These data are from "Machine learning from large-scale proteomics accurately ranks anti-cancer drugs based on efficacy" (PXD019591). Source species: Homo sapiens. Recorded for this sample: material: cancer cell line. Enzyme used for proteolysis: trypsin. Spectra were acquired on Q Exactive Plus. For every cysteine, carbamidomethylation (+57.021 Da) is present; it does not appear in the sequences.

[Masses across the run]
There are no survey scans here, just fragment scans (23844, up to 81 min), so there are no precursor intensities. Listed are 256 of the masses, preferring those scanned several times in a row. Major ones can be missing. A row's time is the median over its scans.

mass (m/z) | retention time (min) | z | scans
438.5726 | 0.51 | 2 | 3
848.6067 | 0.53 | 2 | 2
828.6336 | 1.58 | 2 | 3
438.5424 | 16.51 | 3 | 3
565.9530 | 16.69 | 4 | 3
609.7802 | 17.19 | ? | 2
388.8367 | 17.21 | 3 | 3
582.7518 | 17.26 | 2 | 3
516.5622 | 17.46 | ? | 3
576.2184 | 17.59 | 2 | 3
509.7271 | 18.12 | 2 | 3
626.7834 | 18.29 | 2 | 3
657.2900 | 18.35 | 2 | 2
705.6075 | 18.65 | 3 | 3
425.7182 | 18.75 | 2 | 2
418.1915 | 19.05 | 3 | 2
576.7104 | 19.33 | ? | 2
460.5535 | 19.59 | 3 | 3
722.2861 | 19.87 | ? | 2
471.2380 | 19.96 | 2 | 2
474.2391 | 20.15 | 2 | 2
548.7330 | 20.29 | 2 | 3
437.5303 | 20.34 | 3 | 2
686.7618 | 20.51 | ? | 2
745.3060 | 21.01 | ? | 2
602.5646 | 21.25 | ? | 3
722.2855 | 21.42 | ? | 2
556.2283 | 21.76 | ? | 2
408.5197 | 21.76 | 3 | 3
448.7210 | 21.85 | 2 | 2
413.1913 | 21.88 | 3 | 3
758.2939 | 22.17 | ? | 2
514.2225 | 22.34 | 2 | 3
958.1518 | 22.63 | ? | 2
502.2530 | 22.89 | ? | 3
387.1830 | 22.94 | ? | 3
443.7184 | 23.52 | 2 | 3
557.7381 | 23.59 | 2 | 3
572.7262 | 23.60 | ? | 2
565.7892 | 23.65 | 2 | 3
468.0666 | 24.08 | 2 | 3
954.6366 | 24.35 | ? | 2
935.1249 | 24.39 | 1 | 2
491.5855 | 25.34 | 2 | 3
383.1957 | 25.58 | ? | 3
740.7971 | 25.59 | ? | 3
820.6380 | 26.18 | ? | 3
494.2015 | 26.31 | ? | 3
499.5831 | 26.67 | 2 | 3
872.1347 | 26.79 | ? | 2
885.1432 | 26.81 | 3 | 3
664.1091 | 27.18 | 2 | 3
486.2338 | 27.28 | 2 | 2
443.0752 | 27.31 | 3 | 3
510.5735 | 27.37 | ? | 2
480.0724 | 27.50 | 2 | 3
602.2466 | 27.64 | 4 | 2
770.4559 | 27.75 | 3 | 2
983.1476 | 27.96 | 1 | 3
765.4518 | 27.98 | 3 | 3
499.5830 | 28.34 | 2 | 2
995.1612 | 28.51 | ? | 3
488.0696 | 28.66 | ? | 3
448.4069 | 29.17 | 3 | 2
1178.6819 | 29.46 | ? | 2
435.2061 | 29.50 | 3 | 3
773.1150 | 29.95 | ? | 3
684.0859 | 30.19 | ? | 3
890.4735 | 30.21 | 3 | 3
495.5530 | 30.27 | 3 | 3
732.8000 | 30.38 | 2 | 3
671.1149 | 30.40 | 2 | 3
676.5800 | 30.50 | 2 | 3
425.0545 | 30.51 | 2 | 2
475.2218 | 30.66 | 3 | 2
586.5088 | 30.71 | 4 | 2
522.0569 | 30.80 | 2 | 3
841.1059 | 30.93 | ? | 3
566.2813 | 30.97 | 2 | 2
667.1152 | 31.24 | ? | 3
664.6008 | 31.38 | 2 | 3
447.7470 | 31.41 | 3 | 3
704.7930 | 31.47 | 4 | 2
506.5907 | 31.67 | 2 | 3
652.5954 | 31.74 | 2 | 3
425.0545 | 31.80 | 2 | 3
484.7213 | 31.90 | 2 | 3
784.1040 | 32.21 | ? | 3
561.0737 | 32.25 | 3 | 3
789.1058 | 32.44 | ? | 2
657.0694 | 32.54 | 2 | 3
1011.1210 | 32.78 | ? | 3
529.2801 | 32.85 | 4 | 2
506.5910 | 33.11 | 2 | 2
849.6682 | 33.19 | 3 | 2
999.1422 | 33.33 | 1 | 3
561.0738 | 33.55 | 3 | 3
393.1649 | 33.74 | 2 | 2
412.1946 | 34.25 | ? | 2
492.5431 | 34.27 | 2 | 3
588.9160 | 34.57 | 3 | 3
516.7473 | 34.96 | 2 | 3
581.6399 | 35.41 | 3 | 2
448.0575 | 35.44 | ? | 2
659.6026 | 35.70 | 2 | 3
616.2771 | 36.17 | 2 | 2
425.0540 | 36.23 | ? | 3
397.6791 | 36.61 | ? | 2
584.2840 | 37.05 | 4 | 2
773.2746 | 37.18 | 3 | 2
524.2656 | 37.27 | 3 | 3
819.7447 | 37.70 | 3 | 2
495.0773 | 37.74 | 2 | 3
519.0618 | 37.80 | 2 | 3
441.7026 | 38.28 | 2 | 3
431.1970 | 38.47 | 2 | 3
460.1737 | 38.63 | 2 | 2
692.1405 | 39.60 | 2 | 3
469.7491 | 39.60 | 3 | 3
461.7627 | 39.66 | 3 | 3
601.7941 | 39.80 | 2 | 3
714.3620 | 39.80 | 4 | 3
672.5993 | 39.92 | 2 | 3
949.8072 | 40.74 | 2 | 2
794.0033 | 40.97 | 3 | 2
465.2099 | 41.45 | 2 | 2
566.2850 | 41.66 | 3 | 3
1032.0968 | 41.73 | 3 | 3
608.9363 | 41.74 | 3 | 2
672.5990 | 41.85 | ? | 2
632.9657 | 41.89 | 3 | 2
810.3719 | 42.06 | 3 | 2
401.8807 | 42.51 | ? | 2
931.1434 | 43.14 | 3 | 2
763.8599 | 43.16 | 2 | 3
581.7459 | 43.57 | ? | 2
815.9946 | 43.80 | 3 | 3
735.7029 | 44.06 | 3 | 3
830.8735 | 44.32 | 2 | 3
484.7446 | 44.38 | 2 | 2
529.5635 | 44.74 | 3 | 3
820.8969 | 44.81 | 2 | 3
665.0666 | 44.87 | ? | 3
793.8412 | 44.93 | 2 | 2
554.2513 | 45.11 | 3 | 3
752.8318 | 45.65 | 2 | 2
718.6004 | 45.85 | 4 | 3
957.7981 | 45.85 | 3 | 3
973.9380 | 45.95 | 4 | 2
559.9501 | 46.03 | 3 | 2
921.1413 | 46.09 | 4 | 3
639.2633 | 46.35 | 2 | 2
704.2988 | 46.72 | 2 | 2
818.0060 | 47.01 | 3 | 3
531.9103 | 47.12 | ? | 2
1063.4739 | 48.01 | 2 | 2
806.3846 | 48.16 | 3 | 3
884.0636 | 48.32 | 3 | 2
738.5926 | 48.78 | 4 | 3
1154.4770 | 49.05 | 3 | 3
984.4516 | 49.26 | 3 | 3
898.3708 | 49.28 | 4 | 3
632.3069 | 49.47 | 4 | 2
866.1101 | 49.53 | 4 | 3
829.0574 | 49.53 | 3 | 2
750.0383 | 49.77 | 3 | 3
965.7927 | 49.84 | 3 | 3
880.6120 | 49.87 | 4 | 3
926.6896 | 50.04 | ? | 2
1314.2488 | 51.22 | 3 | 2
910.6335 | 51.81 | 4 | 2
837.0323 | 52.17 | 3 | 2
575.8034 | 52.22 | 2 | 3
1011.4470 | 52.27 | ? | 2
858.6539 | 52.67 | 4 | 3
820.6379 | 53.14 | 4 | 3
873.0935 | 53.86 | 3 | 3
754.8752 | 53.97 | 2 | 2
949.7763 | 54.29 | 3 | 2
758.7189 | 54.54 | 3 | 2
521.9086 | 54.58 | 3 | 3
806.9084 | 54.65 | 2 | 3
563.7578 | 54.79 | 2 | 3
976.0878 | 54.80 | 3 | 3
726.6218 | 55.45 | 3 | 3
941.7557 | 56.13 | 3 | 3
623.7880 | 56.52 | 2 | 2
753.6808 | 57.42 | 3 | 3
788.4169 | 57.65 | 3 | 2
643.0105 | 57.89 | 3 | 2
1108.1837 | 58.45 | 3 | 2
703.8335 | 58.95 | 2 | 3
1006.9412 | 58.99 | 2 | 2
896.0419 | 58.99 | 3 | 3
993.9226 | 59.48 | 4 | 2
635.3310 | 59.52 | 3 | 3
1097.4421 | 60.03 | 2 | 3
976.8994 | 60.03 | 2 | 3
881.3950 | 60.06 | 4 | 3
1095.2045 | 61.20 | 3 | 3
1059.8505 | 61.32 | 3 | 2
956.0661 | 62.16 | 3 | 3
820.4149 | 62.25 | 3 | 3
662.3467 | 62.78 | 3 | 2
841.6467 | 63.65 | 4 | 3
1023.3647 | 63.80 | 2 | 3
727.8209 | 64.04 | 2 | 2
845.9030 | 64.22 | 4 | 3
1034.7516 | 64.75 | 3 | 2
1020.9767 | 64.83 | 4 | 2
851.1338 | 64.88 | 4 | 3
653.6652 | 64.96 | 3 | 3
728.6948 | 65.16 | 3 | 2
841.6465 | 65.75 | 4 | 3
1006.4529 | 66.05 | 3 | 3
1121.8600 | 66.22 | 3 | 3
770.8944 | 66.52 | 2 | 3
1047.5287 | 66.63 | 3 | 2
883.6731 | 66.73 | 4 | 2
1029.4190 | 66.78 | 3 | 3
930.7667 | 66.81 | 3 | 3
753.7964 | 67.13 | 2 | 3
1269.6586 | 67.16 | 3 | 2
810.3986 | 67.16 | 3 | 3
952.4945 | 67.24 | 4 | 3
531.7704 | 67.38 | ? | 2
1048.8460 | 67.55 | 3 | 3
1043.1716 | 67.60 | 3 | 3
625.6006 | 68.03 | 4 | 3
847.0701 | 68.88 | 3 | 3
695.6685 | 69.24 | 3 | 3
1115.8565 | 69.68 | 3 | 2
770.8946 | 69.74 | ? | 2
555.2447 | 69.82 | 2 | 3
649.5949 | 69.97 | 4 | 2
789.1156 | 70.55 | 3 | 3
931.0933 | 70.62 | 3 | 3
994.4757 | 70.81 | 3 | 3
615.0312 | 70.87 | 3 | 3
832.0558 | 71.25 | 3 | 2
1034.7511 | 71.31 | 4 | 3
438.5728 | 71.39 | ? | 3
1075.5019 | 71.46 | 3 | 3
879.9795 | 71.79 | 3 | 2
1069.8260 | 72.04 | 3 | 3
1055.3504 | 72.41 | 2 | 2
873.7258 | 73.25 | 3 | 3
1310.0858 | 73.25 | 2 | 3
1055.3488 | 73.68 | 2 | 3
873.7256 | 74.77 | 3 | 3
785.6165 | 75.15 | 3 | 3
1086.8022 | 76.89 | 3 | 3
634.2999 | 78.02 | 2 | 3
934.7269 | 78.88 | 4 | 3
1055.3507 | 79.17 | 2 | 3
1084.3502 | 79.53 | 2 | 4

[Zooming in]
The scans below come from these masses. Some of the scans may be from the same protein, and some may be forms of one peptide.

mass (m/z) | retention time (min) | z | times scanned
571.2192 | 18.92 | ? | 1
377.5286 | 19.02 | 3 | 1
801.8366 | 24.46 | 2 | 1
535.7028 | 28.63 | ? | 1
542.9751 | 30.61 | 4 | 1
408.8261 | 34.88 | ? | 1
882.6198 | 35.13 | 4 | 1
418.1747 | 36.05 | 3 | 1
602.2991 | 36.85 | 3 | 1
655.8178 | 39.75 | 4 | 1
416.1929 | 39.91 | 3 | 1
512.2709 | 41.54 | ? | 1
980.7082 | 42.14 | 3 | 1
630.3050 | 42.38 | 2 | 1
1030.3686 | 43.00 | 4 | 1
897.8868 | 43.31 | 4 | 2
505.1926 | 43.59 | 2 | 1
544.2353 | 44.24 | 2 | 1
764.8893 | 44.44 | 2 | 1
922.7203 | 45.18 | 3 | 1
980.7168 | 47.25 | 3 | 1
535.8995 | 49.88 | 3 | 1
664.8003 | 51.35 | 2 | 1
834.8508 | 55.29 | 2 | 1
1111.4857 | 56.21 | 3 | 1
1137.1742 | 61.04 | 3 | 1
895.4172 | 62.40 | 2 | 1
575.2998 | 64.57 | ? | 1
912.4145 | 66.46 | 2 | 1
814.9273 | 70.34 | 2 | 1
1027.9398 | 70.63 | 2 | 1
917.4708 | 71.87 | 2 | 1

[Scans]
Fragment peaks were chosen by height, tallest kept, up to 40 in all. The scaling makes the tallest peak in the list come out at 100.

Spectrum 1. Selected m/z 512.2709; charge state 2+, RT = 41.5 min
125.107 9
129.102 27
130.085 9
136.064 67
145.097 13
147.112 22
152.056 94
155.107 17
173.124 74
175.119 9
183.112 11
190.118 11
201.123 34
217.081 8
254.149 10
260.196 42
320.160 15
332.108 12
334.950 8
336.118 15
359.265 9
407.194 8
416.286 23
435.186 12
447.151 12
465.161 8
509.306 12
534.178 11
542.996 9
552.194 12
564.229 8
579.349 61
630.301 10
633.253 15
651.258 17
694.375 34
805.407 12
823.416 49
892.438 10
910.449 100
Peptide: LSEDYGVLK
Match probability: 0.99
Alternative assignments: none
Fragment assignments: {"y1-H2O": 129.10, "y1-NH3": 130.09, "y1": 147.11, "b2-H2O": 183.11, "b2": 201.12, "int. SE": 217.08, "y2": 260.20, "int. YGV": 320.16, "int. SED": 332.11, "int. DYG": 336.12, "y3": 359.27, "y4": 416.29, "int. DYGV": 435.19, "int. EDYG": 465.16, "y5": 579.35, "y6": 694.38, "y7-H2O": 805.41, "y7": 823.42, "y8-H2O": 892.44, "y8": 910.45}

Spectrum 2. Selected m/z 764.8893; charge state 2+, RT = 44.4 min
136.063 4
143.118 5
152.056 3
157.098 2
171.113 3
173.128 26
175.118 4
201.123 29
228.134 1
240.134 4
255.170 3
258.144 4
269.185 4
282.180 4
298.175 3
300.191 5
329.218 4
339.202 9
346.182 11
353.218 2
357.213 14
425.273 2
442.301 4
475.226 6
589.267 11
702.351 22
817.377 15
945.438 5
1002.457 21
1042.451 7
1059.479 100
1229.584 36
Peptide: SLVGIGGQDLNEGNR
Match probability: 0.99
Alternative assignments: none
Fragment assignments: {"int. GI-CO": 143.12, "int. VG": 157.10, "int. GI": 171.11, "a2": 173.13, "y1": 175.12, "b2": 201.12, "int. LN": 228.13, "b3-H2O": 282.18, "b3": 300.19, "a4": 329.22, "b4-H2O": 339.20, "y3": 346.18, "b4": 357.21, "y4": 475.23, "y5": 589.27, "y6": 702.35, "y7": 817.38, "y8": 945.44, "y9": 1002.46, "y10-NH3": 1042.45, "y10": 1059.48, "y12": 1229.58}

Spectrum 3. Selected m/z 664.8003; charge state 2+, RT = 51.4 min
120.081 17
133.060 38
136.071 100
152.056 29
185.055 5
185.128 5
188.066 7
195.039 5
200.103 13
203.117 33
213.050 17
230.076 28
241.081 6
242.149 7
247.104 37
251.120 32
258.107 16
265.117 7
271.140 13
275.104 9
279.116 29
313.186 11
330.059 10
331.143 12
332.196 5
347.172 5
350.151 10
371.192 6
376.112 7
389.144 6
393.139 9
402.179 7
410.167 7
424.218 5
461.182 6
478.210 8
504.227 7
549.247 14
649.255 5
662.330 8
Peptide: FMAQALQEYNN
Match probability: 0.99
Alternative assignments: none
Fragment assignments: {"Imm-F": 120.08, "y1": 133.06, "int. AL": 185.13, "int. AQ": 200.10, "y2-NH3": 230.08, "int. LQ": 242.15, "y2": 247.10, "a2": 251.12, "int. QE": 258.11, "int. AQA": 271.14, "b2": 279.12, "int. QAL": 313.19, "int. MAQ": 331.14, "b3": 350.15, "int. LQE": 371.19, "y3-NH3": 393.14, "int. MAQA": 402.18, "y3": 410.17, "b4-NH3": 461.18, "b4": 478.21, "b5": 549.25, "y5-H2O": 649.26, "b6": 662.33}

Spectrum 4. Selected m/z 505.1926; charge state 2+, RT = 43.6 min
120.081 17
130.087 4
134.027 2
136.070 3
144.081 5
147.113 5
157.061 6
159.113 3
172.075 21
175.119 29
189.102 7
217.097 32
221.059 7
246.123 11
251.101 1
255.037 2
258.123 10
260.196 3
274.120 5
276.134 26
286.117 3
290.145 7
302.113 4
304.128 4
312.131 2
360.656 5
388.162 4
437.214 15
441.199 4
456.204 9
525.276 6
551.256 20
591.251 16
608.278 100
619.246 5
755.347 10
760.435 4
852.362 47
Peptide: SS(ph)FGNFDR
Match probability: 0.55
Alternative assignments: S(ph)SFGNFDR [0.45]
Fragment assignments, assuming the first: {"Imm-F": 120.08, "b2-H3PO4": 157.06, "y1": 175.12, "b2": 255.04, "y4++": 276.13, "y2": 290.15, "b3-H3PO4": 304.13, "y3": 437.21, "prec-H3PO4++": 456.20, "y4": 551.26, "y5-NH3": 591.25, "y5": 608.28, "y6": 755.35}

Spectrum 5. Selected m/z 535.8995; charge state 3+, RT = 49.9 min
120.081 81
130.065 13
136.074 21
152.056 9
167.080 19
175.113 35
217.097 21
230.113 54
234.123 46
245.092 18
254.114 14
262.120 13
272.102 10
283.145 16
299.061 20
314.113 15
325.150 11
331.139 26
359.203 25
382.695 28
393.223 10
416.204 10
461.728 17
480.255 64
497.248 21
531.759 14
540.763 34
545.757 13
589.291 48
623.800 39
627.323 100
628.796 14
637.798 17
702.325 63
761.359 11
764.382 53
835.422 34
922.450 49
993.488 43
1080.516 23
Peptide: NFS(ph)PSASAHFSFAR
Match probability: 0.99
Alternative assignments: none
Fragment assignments: {"Imm-F": 120.08, "int. ASA": 230.11, "a2": 234.12, "b2-NH3": 245.09, "b2": 262.12, "b3-H3PO4": 331.14, "y6++": 382.70, "y3": 393.22, "y8++": 461.73, "y4": 480.26, "y9++": 497.25, "y10-H2O++": 531.76, "y10++": 540.76, "y11++": 589.29, "y12-H3PO4++": 623.80, "y5": 627.32, "y6": 764.38, "y7": 835.42, "y8": 922.45, "y9": 993.49, "y10": 1080.52}

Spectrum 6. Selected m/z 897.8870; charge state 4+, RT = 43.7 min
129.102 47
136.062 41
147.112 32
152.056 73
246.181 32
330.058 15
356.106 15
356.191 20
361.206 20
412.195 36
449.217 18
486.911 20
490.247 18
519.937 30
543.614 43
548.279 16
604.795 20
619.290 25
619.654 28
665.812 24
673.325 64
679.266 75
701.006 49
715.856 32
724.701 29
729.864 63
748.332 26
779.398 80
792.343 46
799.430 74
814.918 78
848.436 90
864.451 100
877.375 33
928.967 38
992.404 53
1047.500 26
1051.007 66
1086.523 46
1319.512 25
Peptide: KCGSGPVHISGQHLVAVEEDAES(ph)EDEEEEDVK
Match probability: 0.99
Alternative assignments: none
Fragment assignments: {"y1-H2O": 129.10, "y1": 147.11, "y2": 246.18, "y3": 361.21, "b8++": 412.20, "b13+++": 449.22, "b14+++": 486.91, "y4": 490.25, "b15+++": 519.94, "b16+++": 543.61, "b12++": 604.80, "y5": 619.29, "b18+++": 619.65, "b13++": 673.33, "b20+++": 701.01, "b14++": 729.86, "y6": 748.33, "b15++": 779.40, "b16++": 814.92, "b17++": 864.45, "y7": 877.38, "b18++": 928.97, "y8": 992.40, "b20++": 1051.01, "b21++": 1086.52, "y11-H3PO4": 1319.51}

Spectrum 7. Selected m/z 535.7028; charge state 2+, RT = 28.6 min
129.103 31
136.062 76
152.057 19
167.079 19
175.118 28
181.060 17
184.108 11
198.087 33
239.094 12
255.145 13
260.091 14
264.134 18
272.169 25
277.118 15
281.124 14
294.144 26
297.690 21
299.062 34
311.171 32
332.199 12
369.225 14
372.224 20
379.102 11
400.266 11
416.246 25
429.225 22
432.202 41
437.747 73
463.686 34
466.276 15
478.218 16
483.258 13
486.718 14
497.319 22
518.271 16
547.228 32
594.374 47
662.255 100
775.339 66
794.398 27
Peptide: S(ph)QLDDCPR
Match probability: 0.99
Alternative assignments: none
Fragment assignments: {"y1": 175.12, "b2-H3PO4": 198.09, "y2-NH3": 255.15, "y2": 272.17, "b3-H3PO4": 311.17, "y3": 432.20, "prec-H3PO4++": 486.72, "y4": 547.23, "y5": 662.26, "y6": 775.34}

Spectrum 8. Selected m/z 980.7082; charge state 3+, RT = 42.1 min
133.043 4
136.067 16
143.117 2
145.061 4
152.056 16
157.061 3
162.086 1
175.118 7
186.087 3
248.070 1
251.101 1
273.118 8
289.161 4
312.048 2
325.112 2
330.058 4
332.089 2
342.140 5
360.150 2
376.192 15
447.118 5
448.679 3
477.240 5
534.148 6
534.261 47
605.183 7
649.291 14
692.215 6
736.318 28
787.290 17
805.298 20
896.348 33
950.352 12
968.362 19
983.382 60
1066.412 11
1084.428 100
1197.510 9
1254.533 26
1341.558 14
Peptide: ASDS(ph)M(ox)DSLYSGQSSSSGITSCSDGTSNR
Match probability: 0.45
Alternative assignments: AS(ph)DSM(ox)DSLYSGQSSSSGITSCSDGTSNR [0.40]; ASDSM(ox)DS(ph)LYSGQSSSSGITSCSDGTSNR [0.10]
Fragment assignments, assuming the first: {"Imm-C(cam)": 133.04, "int. SG": 145.06, "y1": 175.12, "int. GQ": 186.09, "int. SC": 248.07, "int. YS": 251.10, "int. SGQ": 273.12, "y2": 289.16, "y7-NH3++": 360.15, "y3": 376.19, "y8++": 448.68, "y4": 477.24, "y5": 534.26, "b6-H3PO4": 605.18, "y6": 649.29, "b7-H3PO4": 692.22, "y7": 736.32, "b8-H3PO4": 805.30, "y8": 896.35, "b9-H3PO4": 968.36, "y9": 983.38, "y10-H2O": 1066.41, "y10": 1084.43, "y11": 1197.51, "y12": 1254.53, "y13": 1341.56}

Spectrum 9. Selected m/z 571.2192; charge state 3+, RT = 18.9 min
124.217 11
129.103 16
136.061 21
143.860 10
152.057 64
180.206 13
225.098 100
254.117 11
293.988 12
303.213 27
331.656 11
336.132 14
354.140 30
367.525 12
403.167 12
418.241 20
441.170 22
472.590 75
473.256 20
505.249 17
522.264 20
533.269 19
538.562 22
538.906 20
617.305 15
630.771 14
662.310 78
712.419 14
Peptide: SHESPS(ph)DTEEDDRK
Match probability: 0.75
Alternative assignments: SHESPSDT(ph)EEDDRK [0.10]; SHES(ph)PSDTEEDDRK [0.10]
Fragment assignments, assuming the first: {"y1-H2O": 129.10, "b2": 225.10, "y2": 303.21, "y5++": 331.66, "b3-H2O": 336.13, "b3": 354.14, "y3": 418.24, "b4": 441.17, "y4": 533.27, "prec-H3PO4+++": 538.56, "y11-H3PO4++": 630.77, "y5": 662.31}

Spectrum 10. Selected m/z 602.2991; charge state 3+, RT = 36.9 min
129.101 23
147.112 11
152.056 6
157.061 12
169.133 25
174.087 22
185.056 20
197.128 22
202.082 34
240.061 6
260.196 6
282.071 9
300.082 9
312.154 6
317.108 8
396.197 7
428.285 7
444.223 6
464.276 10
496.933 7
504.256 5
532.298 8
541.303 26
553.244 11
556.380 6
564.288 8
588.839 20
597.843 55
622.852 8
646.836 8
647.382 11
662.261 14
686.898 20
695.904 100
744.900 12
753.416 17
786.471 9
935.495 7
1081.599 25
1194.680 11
Peptide: NSDPVIGTHTEKVS(ph)LK
Match probability: 0.98
Alternative assignments: none
Fragment assignments: {"y1-H2O": 129.10, "y1": 147.11, "int. PV-CO": 169.13, "a2": 174.09, "b2-NH3": 185.06, "int. PV": 197.13, "b2": 202.08, "y2": 260.20, "b3-NH3": 300.08, "int. DPV": 312.15, "b3": 317.11, "y4-H3PO4": 428.29, "y13+++": 496.93, "y10-H3PO4++": 541.30, "y5-H3PO4": 556.38, "y15+++": 564.29, "y11-H3PO4++": 597.84, "y11++": 646.84, "y12-H3PO4++": 647.38, "y13-H3PO4++": 695.90, "y13++": 744.90, "y14-H3PO4++": 753.42, "y7-H3PO4": 786.47, "y10-H3PO4": 1081.60, "y11-H3PO4": 1194.68}

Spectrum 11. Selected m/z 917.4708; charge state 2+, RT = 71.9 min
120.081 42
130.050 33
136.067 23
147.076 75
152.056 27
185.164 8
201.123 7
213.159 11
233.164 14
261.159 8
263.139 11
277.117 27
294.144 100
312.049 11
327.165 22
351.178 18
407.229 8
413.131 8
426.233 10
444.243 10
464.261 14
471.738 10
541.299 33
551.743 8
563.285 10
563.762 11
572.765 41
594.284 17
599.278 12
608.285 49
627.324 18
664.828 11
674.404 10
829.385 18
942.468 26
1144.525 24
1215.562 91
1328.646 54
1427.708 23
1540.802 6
Peptide: VNHLYSDLSDALVIFQ
Match probability: 0.99
Alternative assignments: none
Fragment assignments: {"Imm-F": 120.08, "y1-NH3": 130.05, "y1": 147.08, "int. LV-CO": 185.16, "int. LS": 201.12, "int. LV": 213.16, "int. IF-CO": 233.16, "int. IF": 261.16, "y2-NH3": 277.12, "y2": 294.14, "b3": 351.18, "y3": 407.23, "b4": 464.26, "b8++": 471.74, "b10-H2O++": 563.76, "b10++": 572.77, "b11-H2O++": 599.28, "b11++": 608.29, "b5": 627.32, "b12++": 664.83, "b7": 829.39, "b8": 942.47, "b10": 1144.53, "b11": 1215.56, "b12": 1328.65, "b13": 1427.71, "b14": 1540.80}

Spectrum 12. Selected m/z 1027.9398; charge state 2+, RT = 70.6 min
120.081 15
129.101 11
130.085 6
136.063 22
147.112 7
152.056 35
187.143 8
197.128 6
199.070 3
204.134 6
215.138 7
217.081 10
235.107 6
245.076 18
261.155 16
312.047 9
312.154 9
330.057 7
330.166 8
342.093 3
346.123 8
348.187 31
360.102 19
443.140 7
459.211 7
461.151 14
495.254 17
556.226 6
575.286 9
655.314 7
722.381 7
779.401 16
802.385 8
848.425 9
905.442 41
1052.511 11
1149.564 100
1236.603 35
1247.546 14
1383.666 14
Peptide: LTDEDFSPFGS(ph)GGGLFSGGK
Match probability: 0.99
Alternative assignments: none
Fragment assignments: {"Imm-F": 120.08, "y1-H2O": 129.10, "y1-NH3": 130.09, "y1": 147.11, "a2": 187.14, "b2-H2O": 197.13, "int. TD-H2O": 199.07, "y2": 204.13, "b2": 215.14, "int. TD": 217.08, "int. FS": 235.11, "int. DE": 245.08, "y3": 261.16, "b3-H2O": 312.15, "b3": 330.17, "int. DED-H2O": 342.09, "int. TDE": 346.12, "y4": 348.19, "int. DED": 360.10, "b4": 459.21, "int. TDED": 461.15, "y5": 495.25, "b5-H2O": 556.23, "y13-H3PO4++": 575.29, "y8": 722.38, "y9": 779.40, "y10-H3PO4": 848.43, "y11-H3PO4": 905.44, "y12-H3PO4": 1052.51, "y13-H3PO4": 1149.56, "y14-H3PO4": 1236.60, "y13": 1247.55, "y15-H3PO4": 1383.67}

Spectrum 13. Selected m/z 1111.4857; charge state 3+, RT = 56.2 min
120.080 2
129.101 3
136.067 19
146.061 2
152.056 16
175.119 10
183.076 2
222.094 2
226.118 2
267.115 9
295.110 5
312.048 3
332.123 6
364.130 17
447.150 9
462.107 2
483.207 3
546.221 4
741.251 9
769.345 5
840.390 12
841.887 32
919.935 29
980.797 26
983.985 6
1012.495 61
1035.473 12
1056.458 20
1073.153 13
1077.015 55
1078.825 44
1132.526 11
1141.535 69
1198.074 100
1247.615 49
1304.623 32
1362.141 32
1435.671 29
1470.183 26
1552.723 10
Peptide: MYS(ph)FDDVLEEGKRPPTMTVSEASYQSER
Match probability: 0.99
Alternative assignments: none
Fragment assignments: {"Imm-F": 120.08, "y1": 175.12, "a2": 267.12, "b2": 295.11, "b3-H3PO4": 364.13, "b3": 462.11, "b6-H3PO4": 741.25, "y6": 769.35, "y7": 840.39, "y15++": 841.89, "y16++": 919.94, "y17++": 983.99, "y18++": 1012.50, "y9": 1056.46, "y19++": 1077.02, "prec-H3PO4+++": 1078.83, "y20-H2O++": 1132.53, "y20++": 1141.54, "y21++": 1198.07, "y22++": 1247.62}

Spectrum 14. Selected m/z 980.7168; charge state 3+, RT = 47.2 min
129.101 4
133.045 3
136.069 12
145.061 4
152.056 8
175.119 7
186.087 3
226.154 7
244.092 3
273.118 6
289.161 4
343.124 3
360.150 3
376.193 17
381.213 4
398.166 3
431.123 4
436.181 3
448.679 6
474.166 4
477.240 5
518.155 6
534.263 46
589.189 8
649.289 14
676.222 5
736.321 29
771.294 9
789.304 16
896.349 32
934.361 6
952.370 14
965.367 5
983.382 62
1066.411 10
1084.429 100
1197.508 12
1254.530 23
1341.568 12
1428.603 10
Peptide: ASDSM(ox)DSLYSGQS(ph)SSSGITSCSDGTSNR
Match probability: 0.25
Alternative assignments: ASDSM(ox)DS(ph)LYSGQSSSSGITSCSDGTSNR [0.15]; ASDS(ph)M(ox)DSLYSGQSSSSGITSCSDGTSNR [0.10]; ASDSM(ox)DSLYSGQSS(ph)SSGITSCSDGTSNR [0.10]
Fragment assignments, assuming the first: {"int. SG": 145.06, "y1": 175.12, "int. GQ": 186.09, "int. SGQ": 273.12, "y2": 289.16, "b4-H2O": 343.12, "y7-NH3++": 360.15, "y3": 376.19, "int. YSGQ": 436.18, "y8++": 448.68, "y4": 477.24, "y5": 534.26, "y6": 649.29, "y7": 736.32, "y8": 896.35, "y18++": 934.36, "y9-H2O": 965.37, "y9": 983.38, "y10-H2O": 1066.41, "y10": 1084.43, "y11": 1197.51, "y12": 1254.53, "y13": 1341.57, "y14": 1428.60}

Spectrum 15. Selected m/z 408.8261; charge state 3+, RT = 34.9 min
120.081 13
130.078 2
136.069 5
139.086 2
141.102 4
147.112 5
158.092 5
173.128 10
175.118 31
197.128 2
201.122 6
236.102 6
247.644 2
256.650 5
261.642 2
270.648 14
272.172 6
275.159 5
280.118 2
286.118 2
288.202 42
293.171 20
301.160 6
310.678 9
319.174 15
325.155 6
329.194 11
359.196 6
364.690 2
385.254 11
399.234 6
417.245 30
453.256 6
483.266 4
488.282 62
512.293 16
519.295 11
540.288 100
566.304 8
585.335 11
Peptide: none found

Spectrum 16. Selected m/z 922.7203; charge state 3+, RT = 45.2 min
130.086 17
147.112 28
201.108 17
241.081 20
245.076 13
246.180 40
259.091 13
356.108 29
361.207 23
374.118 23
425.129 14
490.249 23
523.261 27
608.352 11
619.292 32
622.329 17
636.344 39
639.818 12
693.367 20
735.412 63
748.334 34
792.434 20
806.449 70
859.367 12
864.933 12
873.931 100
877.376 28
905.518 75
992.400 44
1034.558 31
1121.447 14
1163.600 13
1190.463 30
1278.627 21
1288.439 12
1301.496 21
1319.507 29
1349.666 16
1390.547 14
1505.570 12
Against scan 6, this peptide measures about 822.38 Da lighter. The peaks in common include scan 6's y1, y2, y3, y4, y5, y6, y7 and y8. Shifted by that mass, divided by the ion's charge: scan 6's b20++ to 639.82 (b12++ here).
Peptide: ISGQHLVAVEEDAES(ph)EDEEEEDVK
Match probability: 0.99
Alternative assignments: none
Fragment assignments: {"y1-NH3": 130.09, "y1": 147.11, "int. EE-H2O": 241.08, "int. ED": 245.08, "y2": 246.18, "int. EE": 259.09, "int. EED-H2O": 356.11, "y3": 361.21, "int. EED": 374.12, "y4": 490.25, "b5": 523.26, "a6": 608.35, "y5": 619.29, "b6": 636.34, "b12++": 639.82, "b7": 735.41, "y6": 748.33, "b8": 806.45, "y7-H2O": 859.37, "y7": 877.38, "b9": 905.52, "y8": 992.40, "b10": 1034.56, "y9": 1121.45, "b11": 1163.60, "y10-H3PO4": 1190.46, "b12": 1278.63, "y10": 1288.44, "y11-H3PO4": 1319.51, "b13": 1349.67, "y12-H3PO4": 1390.55, "y13-H3PO4": 1505.57}

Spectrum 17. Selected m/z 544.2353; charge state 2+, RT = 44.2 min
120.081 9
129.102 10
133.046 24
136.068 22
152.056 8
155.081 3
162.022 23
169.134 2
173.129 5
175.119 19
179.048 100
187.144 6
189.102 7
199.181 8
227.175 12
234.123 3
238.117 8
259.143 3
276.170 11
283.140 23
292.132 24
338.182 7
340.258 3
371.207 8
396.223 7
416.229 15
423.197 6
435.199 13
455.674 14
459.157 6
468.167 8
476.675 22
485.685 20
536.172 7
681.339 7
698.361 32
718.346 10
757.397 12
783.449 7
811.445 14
Peptide: unidentified

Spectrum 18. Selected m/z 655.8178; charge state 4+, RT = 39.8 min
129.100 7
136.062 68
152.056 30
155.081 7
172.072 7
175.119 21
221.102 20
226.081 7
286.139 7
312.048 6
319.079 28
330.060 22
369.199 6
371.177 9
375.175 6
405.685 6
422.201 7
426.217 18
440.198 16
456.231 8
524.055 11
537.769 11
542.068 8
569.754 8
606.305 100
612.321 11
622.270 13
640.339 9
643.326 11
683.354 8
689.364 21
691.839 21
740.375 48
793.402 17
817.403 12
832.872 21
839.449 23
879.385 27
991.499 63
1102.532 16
Peptide: SRSPLDKDTY(ph)PPSASVVGASVGGHR
Match probability: 0.40
Alternative assignments: SRS(ph)PLDKDTYPPSASVVGASVGGHR [0.25]; S(ph)RSPLDKDTYPPSASVVGASVGGHR [0.15]; SRSPLDKDT(ph)YPPSASVVGASVGGHR [0.05]
Fragment assignments, assuming the first: {"y1": 175.12, "y3": 369.20, "y4": 426.22, "y6": 612.32, "b10++": 622.27, "y7": 683.35, "y15++": 689.36, "y8": 740.38, "b15-H2O++": 832.87, "y9": 839.45}

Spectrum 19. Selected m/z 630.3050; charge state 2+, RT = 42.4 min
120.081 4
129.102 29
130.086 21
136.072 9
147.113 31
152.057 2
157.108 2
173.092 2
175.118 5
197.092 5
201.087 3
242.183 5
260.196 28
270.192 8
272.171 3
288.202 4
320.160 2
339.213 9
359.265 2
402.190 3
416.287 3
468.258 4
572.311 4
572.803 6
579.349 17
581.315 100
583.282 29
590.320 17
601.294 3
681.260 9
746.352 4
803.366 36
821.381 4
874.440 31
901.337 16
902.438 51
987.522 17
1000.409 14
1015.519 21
Relative to scan 1, this peptide measures about 236.07 Da heavier. The peaks in common include scan 1's y1, y2, y3, y4 and y5.
Peptide: RLS(ph)EDYGVLK
Match probability: 0.99
Alternative assignments: none
Fragment assignments: {"y1-H2O": 129.10, "y1-NH3": 130.09, "y1": 147.11, "y2": 260.20, "b2": 270.19, "int. YGV": 320.16, "b3-H3PO4": 339.21, "y3": 359.27, "b7-H3PO4++": 402.19, "y4": 416.29, "b4-H3PO4": 468.26, "y5": 579.35, "prec-H3PO4++": 581.32, "b5-H3PO4": 583.28, "b5": 681.26, "b6-H3PO4": 746.35, "b7-H3PO4": 803.37, "b7": 901.34, "b8-H3PO4": 902.44, "b8": 1000.41, "b9-H3PO4": 1015.52}

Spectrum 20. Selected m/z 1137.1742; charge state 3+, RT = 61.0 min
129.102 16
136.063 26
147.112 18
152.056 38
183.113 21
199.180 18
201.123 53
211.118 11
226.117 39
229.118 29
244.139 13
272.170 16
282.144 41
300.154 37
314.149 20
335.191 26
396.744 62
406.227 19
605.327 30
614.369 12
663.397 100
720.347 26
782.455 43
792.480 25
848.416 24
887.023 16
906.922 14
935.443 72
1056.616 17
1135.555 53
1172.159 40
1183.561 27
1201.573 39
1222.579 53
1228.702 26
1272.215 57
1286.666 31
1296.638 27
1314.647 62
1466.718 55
Peptide: EVAATEEDVTRLPS(ph)PTS(ph)PFSSLSQDQAATSK
Match probability: 0.75
Alternative assignments: EVAATEEDVTRLPSPT(ph)S(ph)PFSSLSQDQAATSK [0.05]
Fragment assignments, assuming the first: {"y1-H2O": 129.10, "y1": 147.11, "a2": 201.12, "b2": 229.12, "b3-H2O": 282.14, "b3": 300.15, "y3": 335.19, "y4": 406.23, "y6": 605.33, "y7": 720.35, "y8": 848.42, "y9": 935.44, "y11": 1135.56, "b11-H2O": 1183.56, "b11": 1201.57, "y12": 1222.58, "b12-H2O": 1296.64, "b12": 1314.65, "y14": 1466.72}

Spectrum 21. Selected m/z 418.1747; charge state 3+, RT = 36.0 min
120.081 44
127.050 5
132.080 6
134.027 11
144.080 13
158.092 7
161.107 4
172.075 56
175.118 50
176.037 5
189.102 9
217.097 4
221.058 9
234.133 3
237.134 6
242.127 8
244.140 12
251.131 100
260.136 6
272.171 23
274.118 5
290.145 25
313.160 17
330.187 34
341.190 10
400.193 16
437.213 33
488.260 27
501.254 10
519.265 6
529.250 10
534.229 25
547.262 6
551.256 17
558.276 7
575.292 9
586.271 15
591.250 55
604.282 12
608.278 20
Peptide: RSS(ph)SFGNFDR
Match probability: 0.60
Alternative assignments: RSSS(ph)FGNFDR [0.30]; RS(ph)SSFGNFDR [0.05]
Fragment assignments, assuming the first: {"Imm-F": 120.08, "y1-NH3": 158.09, "y1": 175.12, "b2": 244.14, "y2": 290.15, "b3-H3PO4": 313.16, "b4-H3PO4": 400.19, "y3": 437.21, "y4-NH3": 534.23, "b5-H3PO4": 547.26, "y4": 551.26, "y5-NH3": 591.25, "b6-H3PO4": 604.28, "y5": 608.28}

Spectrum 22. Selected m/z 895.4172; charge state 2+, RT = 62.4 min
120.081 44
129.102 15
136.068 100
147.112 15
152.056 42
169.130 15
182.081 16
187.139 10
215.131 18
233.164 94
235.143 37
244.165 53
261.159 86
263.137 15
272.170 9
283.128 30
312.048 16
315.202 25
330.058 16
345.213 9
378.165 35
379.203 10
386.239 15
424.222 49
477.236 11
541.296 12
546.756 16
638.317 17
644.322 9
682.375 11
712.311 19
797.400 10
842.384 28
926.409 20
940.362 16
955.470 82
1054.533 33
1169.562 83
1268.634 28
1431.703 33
Peptide: FIYVDVIS(ph)EEEAAPK
Match probability: 0.99
Alternative assignments: none
Fragment assignments: {"Imm-F": 120.08, "y1-H2O": 129.10, "y1": 147.11, "a2": 233.16, "int. YV-CO": 235.14, "y2": 244.17, "b2": 261.16, "int. YV": 263.14, "y3": 315.20, "int. YVD": 378.17, "y4": 386.24, "b3": 424.22, "int. YVDV": 477.24, "b5": 638.32, "y6": 644.32, "y8-H3PO4": 842.38, "y8": 940.36, "y9-H3PO4": 955.47, "y10-H3PO4": 1054.53, "y11-H3PO4": 1169.56, "y12-H3PO4": 1268.63, "y13-H3PO4": 1431.70}

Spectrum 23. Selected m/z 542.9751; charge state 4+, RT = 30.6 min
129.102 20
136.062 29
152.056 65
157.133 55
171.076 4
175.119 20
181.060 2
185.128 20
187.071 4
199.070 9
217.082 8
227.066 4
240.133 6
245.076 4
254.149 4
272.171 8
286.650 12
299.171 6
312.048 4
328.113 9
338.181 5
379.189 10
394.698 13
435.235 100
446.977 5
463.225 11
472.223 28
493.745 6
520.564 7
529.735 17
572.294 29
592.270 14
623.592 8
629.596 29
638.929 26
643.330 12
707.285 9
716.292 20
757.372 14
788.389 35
Peptide: ALS(ph)EEKDEEDGENAHPYR
Match probability: 0.99
Alternative assignments: none
Fragment assignments: {"a2": 157.13, "y1": 175.12, "b2": 185.13, "int. GE": 187.07, "int. DE-CO": 217.08, "int. DE-H2O": 227.07, "int. DE": 245.08, "b3-H3PO4": 254.15, "y4++": 286.65, "y2": 338.18, "y6++": 379.19, "y3": 435.24, "y8++": 472.22, "y13+++": 520.56, "y9++": 529.74, "y4": 572.29, "y5": 643.33, "y12-H2O++": 707.29, "y12++": 716.29, "y6": 757.37}
Probably mixed in: IANPVEGSSGR (2+, m/z 543.78): b3 299.17, y5 463.23, y6 592.27, y8 788.39

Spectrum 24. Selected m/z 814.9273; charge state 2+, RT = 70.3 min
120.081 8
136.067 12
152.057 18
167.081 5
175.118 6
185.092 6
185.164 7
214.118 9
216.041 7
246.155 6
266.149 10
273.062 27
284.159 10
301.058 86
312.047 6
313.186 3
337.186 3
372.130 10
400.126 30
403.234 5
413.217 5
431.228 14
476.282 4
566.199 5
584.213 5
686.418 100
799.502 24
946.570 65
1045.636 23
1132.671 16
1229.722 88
Peptide: GY(ph)VPSVFIPISTIR
Match probability: 0.99
Alternative assignments: none
Fragment assignments: {"Imm-F": 120.08, "int. PS-H2O": 167.08, "y1": 175.12, "int. PS": 185.09, "Imm-Y(ph)": 216.04, "int. VPS-H2O": 266.15, "a2": 273.06, "int. VPS": 284.16, "b2": 301.06, "a3": 372.13, "b3": 400.13, "int. PSVF": 431.23, "y4": 476.28, "b5-H2O": 566.20, "b5": 584.21, "y6": 686.42, "y7": 799.50, "y8": 946.57, "y9": 1045.64, "y10": 1132.67, "y11": 1229.72}

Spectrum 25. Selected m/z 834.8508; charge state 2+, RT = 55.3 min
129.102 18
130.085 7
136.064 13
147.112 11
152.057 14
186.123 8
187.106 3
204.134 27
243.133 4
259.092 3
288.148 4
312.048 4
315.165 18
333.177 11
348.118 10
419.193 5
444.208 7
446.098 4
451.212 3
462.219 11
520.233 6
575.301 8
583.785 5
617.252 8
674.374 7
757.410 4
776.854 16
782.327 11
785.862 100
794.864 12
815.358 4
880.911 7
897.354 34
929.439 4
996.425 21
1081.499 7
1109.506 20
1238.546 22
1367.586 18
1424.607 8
Peptide: RMYS(ph)FDDVLEEGK
Match probability: 0.99
Alternative assignments: none
Fragment assignments: {"y1-H2O": 129.10, "y1-NH3": 130.09, "y1": 147.11, "y2-H2O": 186.12, "y2-NH3": 187.11, "y2": 204.13, "int. LE": 243.13, "int. EE": 259.09, "b2": 288.15, "y3-H2O": 315.17, "y3": 333.18, "y4-H2O": 444.21, "b3": 451.21, "y4": 462.22, "b4-H3PO4": 520.23, "y5": 575.30, "y6": 674.37, "b6-H3PO4": 782.33, "prec-H3PO4++": 785.86, "b7-H3PO4": 897.35, "b8-H3PO4": 996.43, "b9-H3PO4": 1109.51, "b10-H3PO4": 1238.55, "b11-H3PO4": 1367.59, "b12-H3PO4": 1424.61}

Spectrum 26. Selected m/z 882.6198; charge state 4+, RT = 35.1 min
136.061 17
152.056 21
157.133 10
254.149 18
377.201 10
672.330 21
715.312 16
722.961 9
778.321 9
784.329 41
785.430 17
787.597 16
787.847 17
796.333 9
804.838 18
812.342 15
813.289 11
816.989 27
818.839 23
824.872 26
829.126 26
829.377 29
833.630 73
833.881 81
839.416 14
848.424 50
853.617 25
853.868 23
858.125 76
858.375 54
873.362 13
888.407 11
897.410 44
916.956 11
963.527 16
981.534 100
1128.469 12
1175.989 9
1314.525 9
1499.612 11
Peptide: ALS(ph)EEKDEEDGENAHPYRNS(ph)DPVIGTHTEK
Match probability: 0.90
Alternative assignments: none
Fragment assignments: {"a2": 157.13, "b3-H3PO4": 254.15, "y3": 377.20, "y6": 672.33, "int. PYRNS(ph)D": 813.29, "b15-H3PO4++": 818.84, "y15-H3PO4++": 848.42, "prec-H3PO4++++": 858.13, "prec-H3PO4++++ 13C": 858.38, "y15-H2O++": 888.41, "y15++": 897.41, "y16-H3PO4++": 916.96, "y9-H2O": 963.53, "y9": 981.53, "b10-H3PO4": 1128.47, "b12-H3PO4": 1314.53, "b14-H3PO4": 1499.61}

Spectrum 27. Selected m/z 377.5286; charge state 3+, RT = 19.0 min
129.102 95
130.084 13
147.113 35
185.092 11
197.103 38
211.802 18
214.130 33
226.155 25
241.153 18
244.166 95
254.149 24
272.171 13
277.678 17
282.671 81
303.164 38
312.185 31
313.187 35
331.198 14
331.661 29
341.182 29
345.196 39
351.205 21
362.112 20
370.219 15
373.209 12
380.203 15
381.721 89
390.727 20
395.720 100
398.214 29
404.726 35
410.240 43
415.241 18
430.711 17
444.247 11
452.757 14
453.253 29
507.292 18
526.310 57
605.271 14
Peptide: GRPSKPPS(ph)PK
Match probability: 0.99
Alternative assignments: none
Fragment assignments: {"y1-H2O": 129.10, "y1": 147.11, "b2-NH3": 197.10, "b2": 214.13, "y2-H2O": 226.16, "y2": 244.17, "y5-H3PO4++": 254.15, "b6++": 312.19, "y3-H3PO4": 313.19, "int. PPS(ph)": 362.11, "a4": 370.22, "b4-H2O": 380.20, "b4": 398.21, "y4-H3PO4": 410.24, "y5-H3PO4": 507.29, "b5": 526.31, "y5": 605.27}

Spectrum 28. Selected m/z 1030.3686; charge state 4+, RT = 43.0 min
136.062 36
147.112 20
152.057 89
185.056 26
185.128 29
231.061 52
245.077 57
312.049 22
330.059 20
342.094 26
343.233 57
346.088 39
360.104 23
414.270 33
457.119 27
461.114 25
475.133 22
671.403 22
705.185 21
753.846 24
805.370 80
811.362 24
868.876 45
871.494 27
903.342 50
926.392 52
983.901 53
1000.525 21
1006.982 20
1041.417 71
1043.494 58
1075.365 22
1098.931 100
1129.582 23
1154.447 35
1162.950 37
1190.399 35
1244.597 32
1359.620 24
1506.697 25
Peptide: LAADEDDDDDDEEDDDEDDDDDDFDDEEAEEKAPVK
Match probability: 0.99
Alternative assignments: none
Fragment assignments: {"y1": 147.11, "b2": 185.13, "int. DD": 231.06, "int. DE": 245.08, "int. DED-H2O": 342.09, "y3": 343.23, "int. DDD": 346.09, "int. DED": 360.10, "y4": 414.27, "int. DDDD": 461.11, "int. DEDD": 475.13, "y6": 671.40, "y13++": 753.85, "y14++": 811.36, "y15++": 868.88, "y8": 871.49, "y16++": 926.39, "y17++": 983.90, "y9": 1000.53, "y18++": 1041.42, "b10": 1075.37, "y19++": 1098.93, "y10": 1129.58, "y20-H2O++": 1154.45, "b11": 1190.40, "y11": 1244.60, "y12": 1359.62, "y13": 1506.70}

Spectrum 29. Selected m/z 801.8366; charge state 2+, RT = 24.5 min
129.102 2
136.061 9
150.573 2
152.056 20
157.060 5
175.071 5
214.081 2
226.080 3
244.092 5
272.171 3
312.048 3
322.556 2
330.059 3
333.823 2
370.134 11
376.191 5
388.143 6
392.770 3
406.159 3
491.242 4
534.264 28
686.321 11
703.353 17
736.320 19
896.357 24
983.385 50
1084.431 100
Peptide: SSSSGITSCSDGTSNR
Match probability: 0.99
Alternative assignments: none
Fragment assignments: {"b2-H2O": 157.06, "b2": 175.07, "b3-H2O": 244.09, "y3": 376.19, "b5-H2O": 388.14, "b5": 406.16, "y5": 534.26, "y7": 736.32, "y8": 896.36, "y9": 983.39, "y10": 1084.43}

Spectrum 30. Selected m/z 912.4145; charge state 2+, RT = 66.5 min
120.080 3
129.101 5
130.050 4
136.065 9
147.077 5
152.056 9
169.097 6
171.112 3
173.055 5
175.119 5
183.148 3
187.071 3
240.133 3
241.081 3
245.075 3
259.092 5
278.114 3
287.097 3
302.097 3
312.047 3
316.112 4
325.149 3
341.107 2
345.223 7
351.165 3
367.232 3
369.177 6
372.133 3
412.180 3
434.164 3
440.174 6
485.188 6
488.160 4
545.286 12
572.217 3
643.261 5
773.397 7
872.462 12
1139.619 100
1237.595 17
Peptide: GDEEGVPAVVIDMS(ph)GLR
Match probability: 0.99
Alternative assignments: none
Fragment assignments: {"int. PA": 169.10, "int. AV": 171.11, "b2": 173.06, "y1": 175.12, "int. EG": 187.07, "int. EE-H2O": 241.08, "int. DE": 245.08, "int. EE": 259.09, "b3": 302.10, "int. EEG": 316.11, "y3": 345.22, "int. VPAV": 367.23, "b5": 488.16, "y5-H3PO4": 545.29, "y5": 643.26, "y7-H3PO4": 773.40, "y8-H3PO4": 872.46, "y11-H3PO4": 1139.62, "y11": 1237.60}

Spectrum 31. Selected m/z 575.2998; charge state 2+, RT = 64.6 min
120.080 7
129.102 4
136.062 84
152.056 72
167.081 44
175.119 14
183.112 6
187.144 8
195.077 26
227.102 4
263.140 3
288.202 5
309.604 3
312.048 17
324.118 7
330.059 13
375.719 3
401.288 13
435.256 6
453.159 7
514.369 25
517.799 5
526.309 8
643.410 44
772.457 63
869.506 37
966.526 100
Peptide: LS(ph)PEELLLR
Match probability: 0.99
Alternative assignments: none
Fragment assignments: {"y1": 175.12, "b2-H3PO4": 183.11, "y2": 288.20, "y3": 401.29, "y7++": 435.26, "y4": 514.37, "prec-H3PO4++": 526.31, "y5": 643.41, "y6": 772.46, "y7": 869.51}

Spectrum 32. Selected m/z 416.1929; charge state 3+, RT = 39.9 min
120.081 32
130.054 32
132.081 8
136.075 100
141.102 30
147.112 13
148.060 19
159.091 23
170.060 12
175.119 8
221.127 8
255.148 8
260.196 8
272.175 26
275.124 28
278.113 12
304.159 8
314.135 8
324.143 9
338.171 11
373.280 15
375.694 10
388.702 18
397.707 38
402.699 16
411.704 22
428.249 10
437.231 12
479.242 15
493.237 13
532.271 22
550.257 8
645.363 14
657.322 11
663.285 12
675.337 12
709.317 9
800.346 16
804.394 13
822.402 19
Peptide: IWHHTFYNE
Match probability: 0.98
Alternative assignments: none
Fragment assignments: {"Imm-F": 120.08, "Imm-Y": 136.08, "y1": 148.06, "Imm-W": 159.09, "a2": 272.18, "int. HH": 275.12, "int. YN": 278.11, "int. WH": 324.14, "b5++": 338.17, "b6-H2O++": 402.70, "b6++": 411.70, "b3": 437.23, "b7++": 493.24, "b8++": 550.26, "b5-H2O": 657.32, "b5": 675.34, "b6-H2O": 804.39, "b6": 822.40}

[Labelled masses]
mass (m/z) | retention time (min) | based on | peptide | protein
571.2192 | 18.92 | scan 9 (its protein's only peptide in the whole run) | SHESPS(ph)DTEEDDRK (site uncertain) | FOXN3 (rests on one peptide)
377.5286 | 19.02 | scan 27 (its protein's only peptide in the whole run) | GRPSKPPS(ph)PK | TBC1D14 (rests on one peptide)
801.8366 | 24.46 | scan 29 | SSSSGITSCSDGTSNR | SAMSN1
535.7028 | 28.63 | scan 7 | S(ph)QLDDCPR | SAMSN1
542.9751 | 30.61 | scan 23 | ALS(ph)EEKDEEDGENAHPYR | SAMSN1
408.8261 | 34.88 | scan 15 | unassigned | -
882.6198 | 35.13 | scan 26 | ALS(ph)EEKDEEDGENAHPYRNS(ph)DPVIGTHTEK | SAMSN1
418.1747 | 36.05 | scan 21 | RSS(ph)SFGNFDR (site uncertain) | SAMSN1
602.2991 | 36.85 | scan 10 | NSDPVIGTHTEKVS(ph)LK | SAMSN1
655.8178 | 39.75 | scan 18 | SRSPLDKDTY(ph)PPSASVVGASVGGHR (site uncertain) | RBM15
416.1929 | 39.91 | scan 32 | IWHHTFYNE | ACTG1 (or a close relative)
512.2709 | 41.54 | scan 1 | LSEDYGVLK | PRDX2
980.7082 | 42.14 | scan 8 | ASDS(ph)M(ox)DSLYSGQSSSSGITSCSDGTSNR (site uncertain) | SAMSN1
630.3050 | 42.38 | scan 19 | RLS(ph)EDYGVLK | PRDX2
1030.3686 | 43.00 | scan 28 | LAADEDDDDDDEEDDDEDDDDDDFDDEEAEEKAPVK | NPM1
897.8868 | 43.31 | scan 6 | KCGSGPVHISGQHLVAVEEDAES(ph)EDEEEEDVK | NPM1
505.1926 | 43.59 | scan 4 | SS(ph)FGNFDR (site uncertain) | SAMSN1
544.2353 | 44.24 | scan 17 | unassigned | -
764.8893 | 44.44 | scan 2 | SLVGIGGQDLNEGNR | LCP1
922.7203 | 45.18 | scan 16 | ISGQHLVAVEEDAES(ph)EDEEEEDVK | NPM1
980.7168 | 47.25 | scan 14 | ASDSM(ox)DSLYSGQS(ph)SSSGITSCSDGTSNR (only a guess) | SAMSN1, if the peptide is right
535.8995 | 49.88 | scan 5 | NFS(ph)PSASAHFSFAR | MAST4
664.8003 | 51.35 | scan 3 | FMAQALQEYNN | EIF3H
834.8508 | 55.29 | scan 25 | RMYS(ph)FDDVLEEGK | LMO7
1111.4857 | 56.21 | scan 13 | MYS(ph)FDDVLEEGKRPPTMTVSEASYQSER | LMO7
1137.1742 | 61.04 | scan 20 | EVAATEEDVTRLPS(ph)PTS(ph)PFSSLSQDQAATSK (uncertain) | LMO7, if the peptide is right
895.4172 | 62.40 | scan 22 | FIYVDVIS(ph)EEEAAPK | SAMSN1
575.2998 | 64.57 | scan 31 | LS(ph)PEELLLR | LCP1 (or a close relative)
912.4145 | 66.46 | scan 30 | GDEEGVPAVVIDMS(ph)GLR | LCP1
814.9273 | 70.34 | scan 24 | GY(ph)VPSVFIPISTIR | STAT4
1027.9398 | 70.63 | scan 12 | LTDEDFSPFGS(ph)GGGLFSGGK | WASHC2C (or a close relative)
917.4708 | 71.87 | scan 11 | VNHLYSDLSDALVIFQ | LCP1

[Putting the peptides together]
- Scans 1 and 19: 2 peptides of Peroxiredoxin-2 (PRDX2, P32119). These scans cover residues 110-119 of its 198 residues.
- Scans 2, 11, 30 and 31: 4 peptides of Plastin-2 (LCP1, P13796). These scans cover residues 264-272, 310-326, 413-428 and 474-488 of its 627 residues. 1 of the peptides could also come from a close relative.
- Scans 4, 7, 8, 10, 21, 22, 23, 26 and 29: 9 peptides of SAM domain-containing protein SAMSN-1 (SAMSN1, Q9NSI8). These scans cover residues 20-29, 88-149, 216-230 and 329-336 of its 373 residues. Scan 14 may belong here too.
- Scans 6, 16 and 28: 3 peptides of Nucleophosmin (NPM1, P06748). These scans cover residues 103-134 and 158-193 of its 294 residues.
- Scans 13 and 25: 2 peptides of LIM domain only protein 7 (LMO7, Q8WWI1). These scans cover residues 802-830 of its 1683 residues. Scan 20 may belong here too.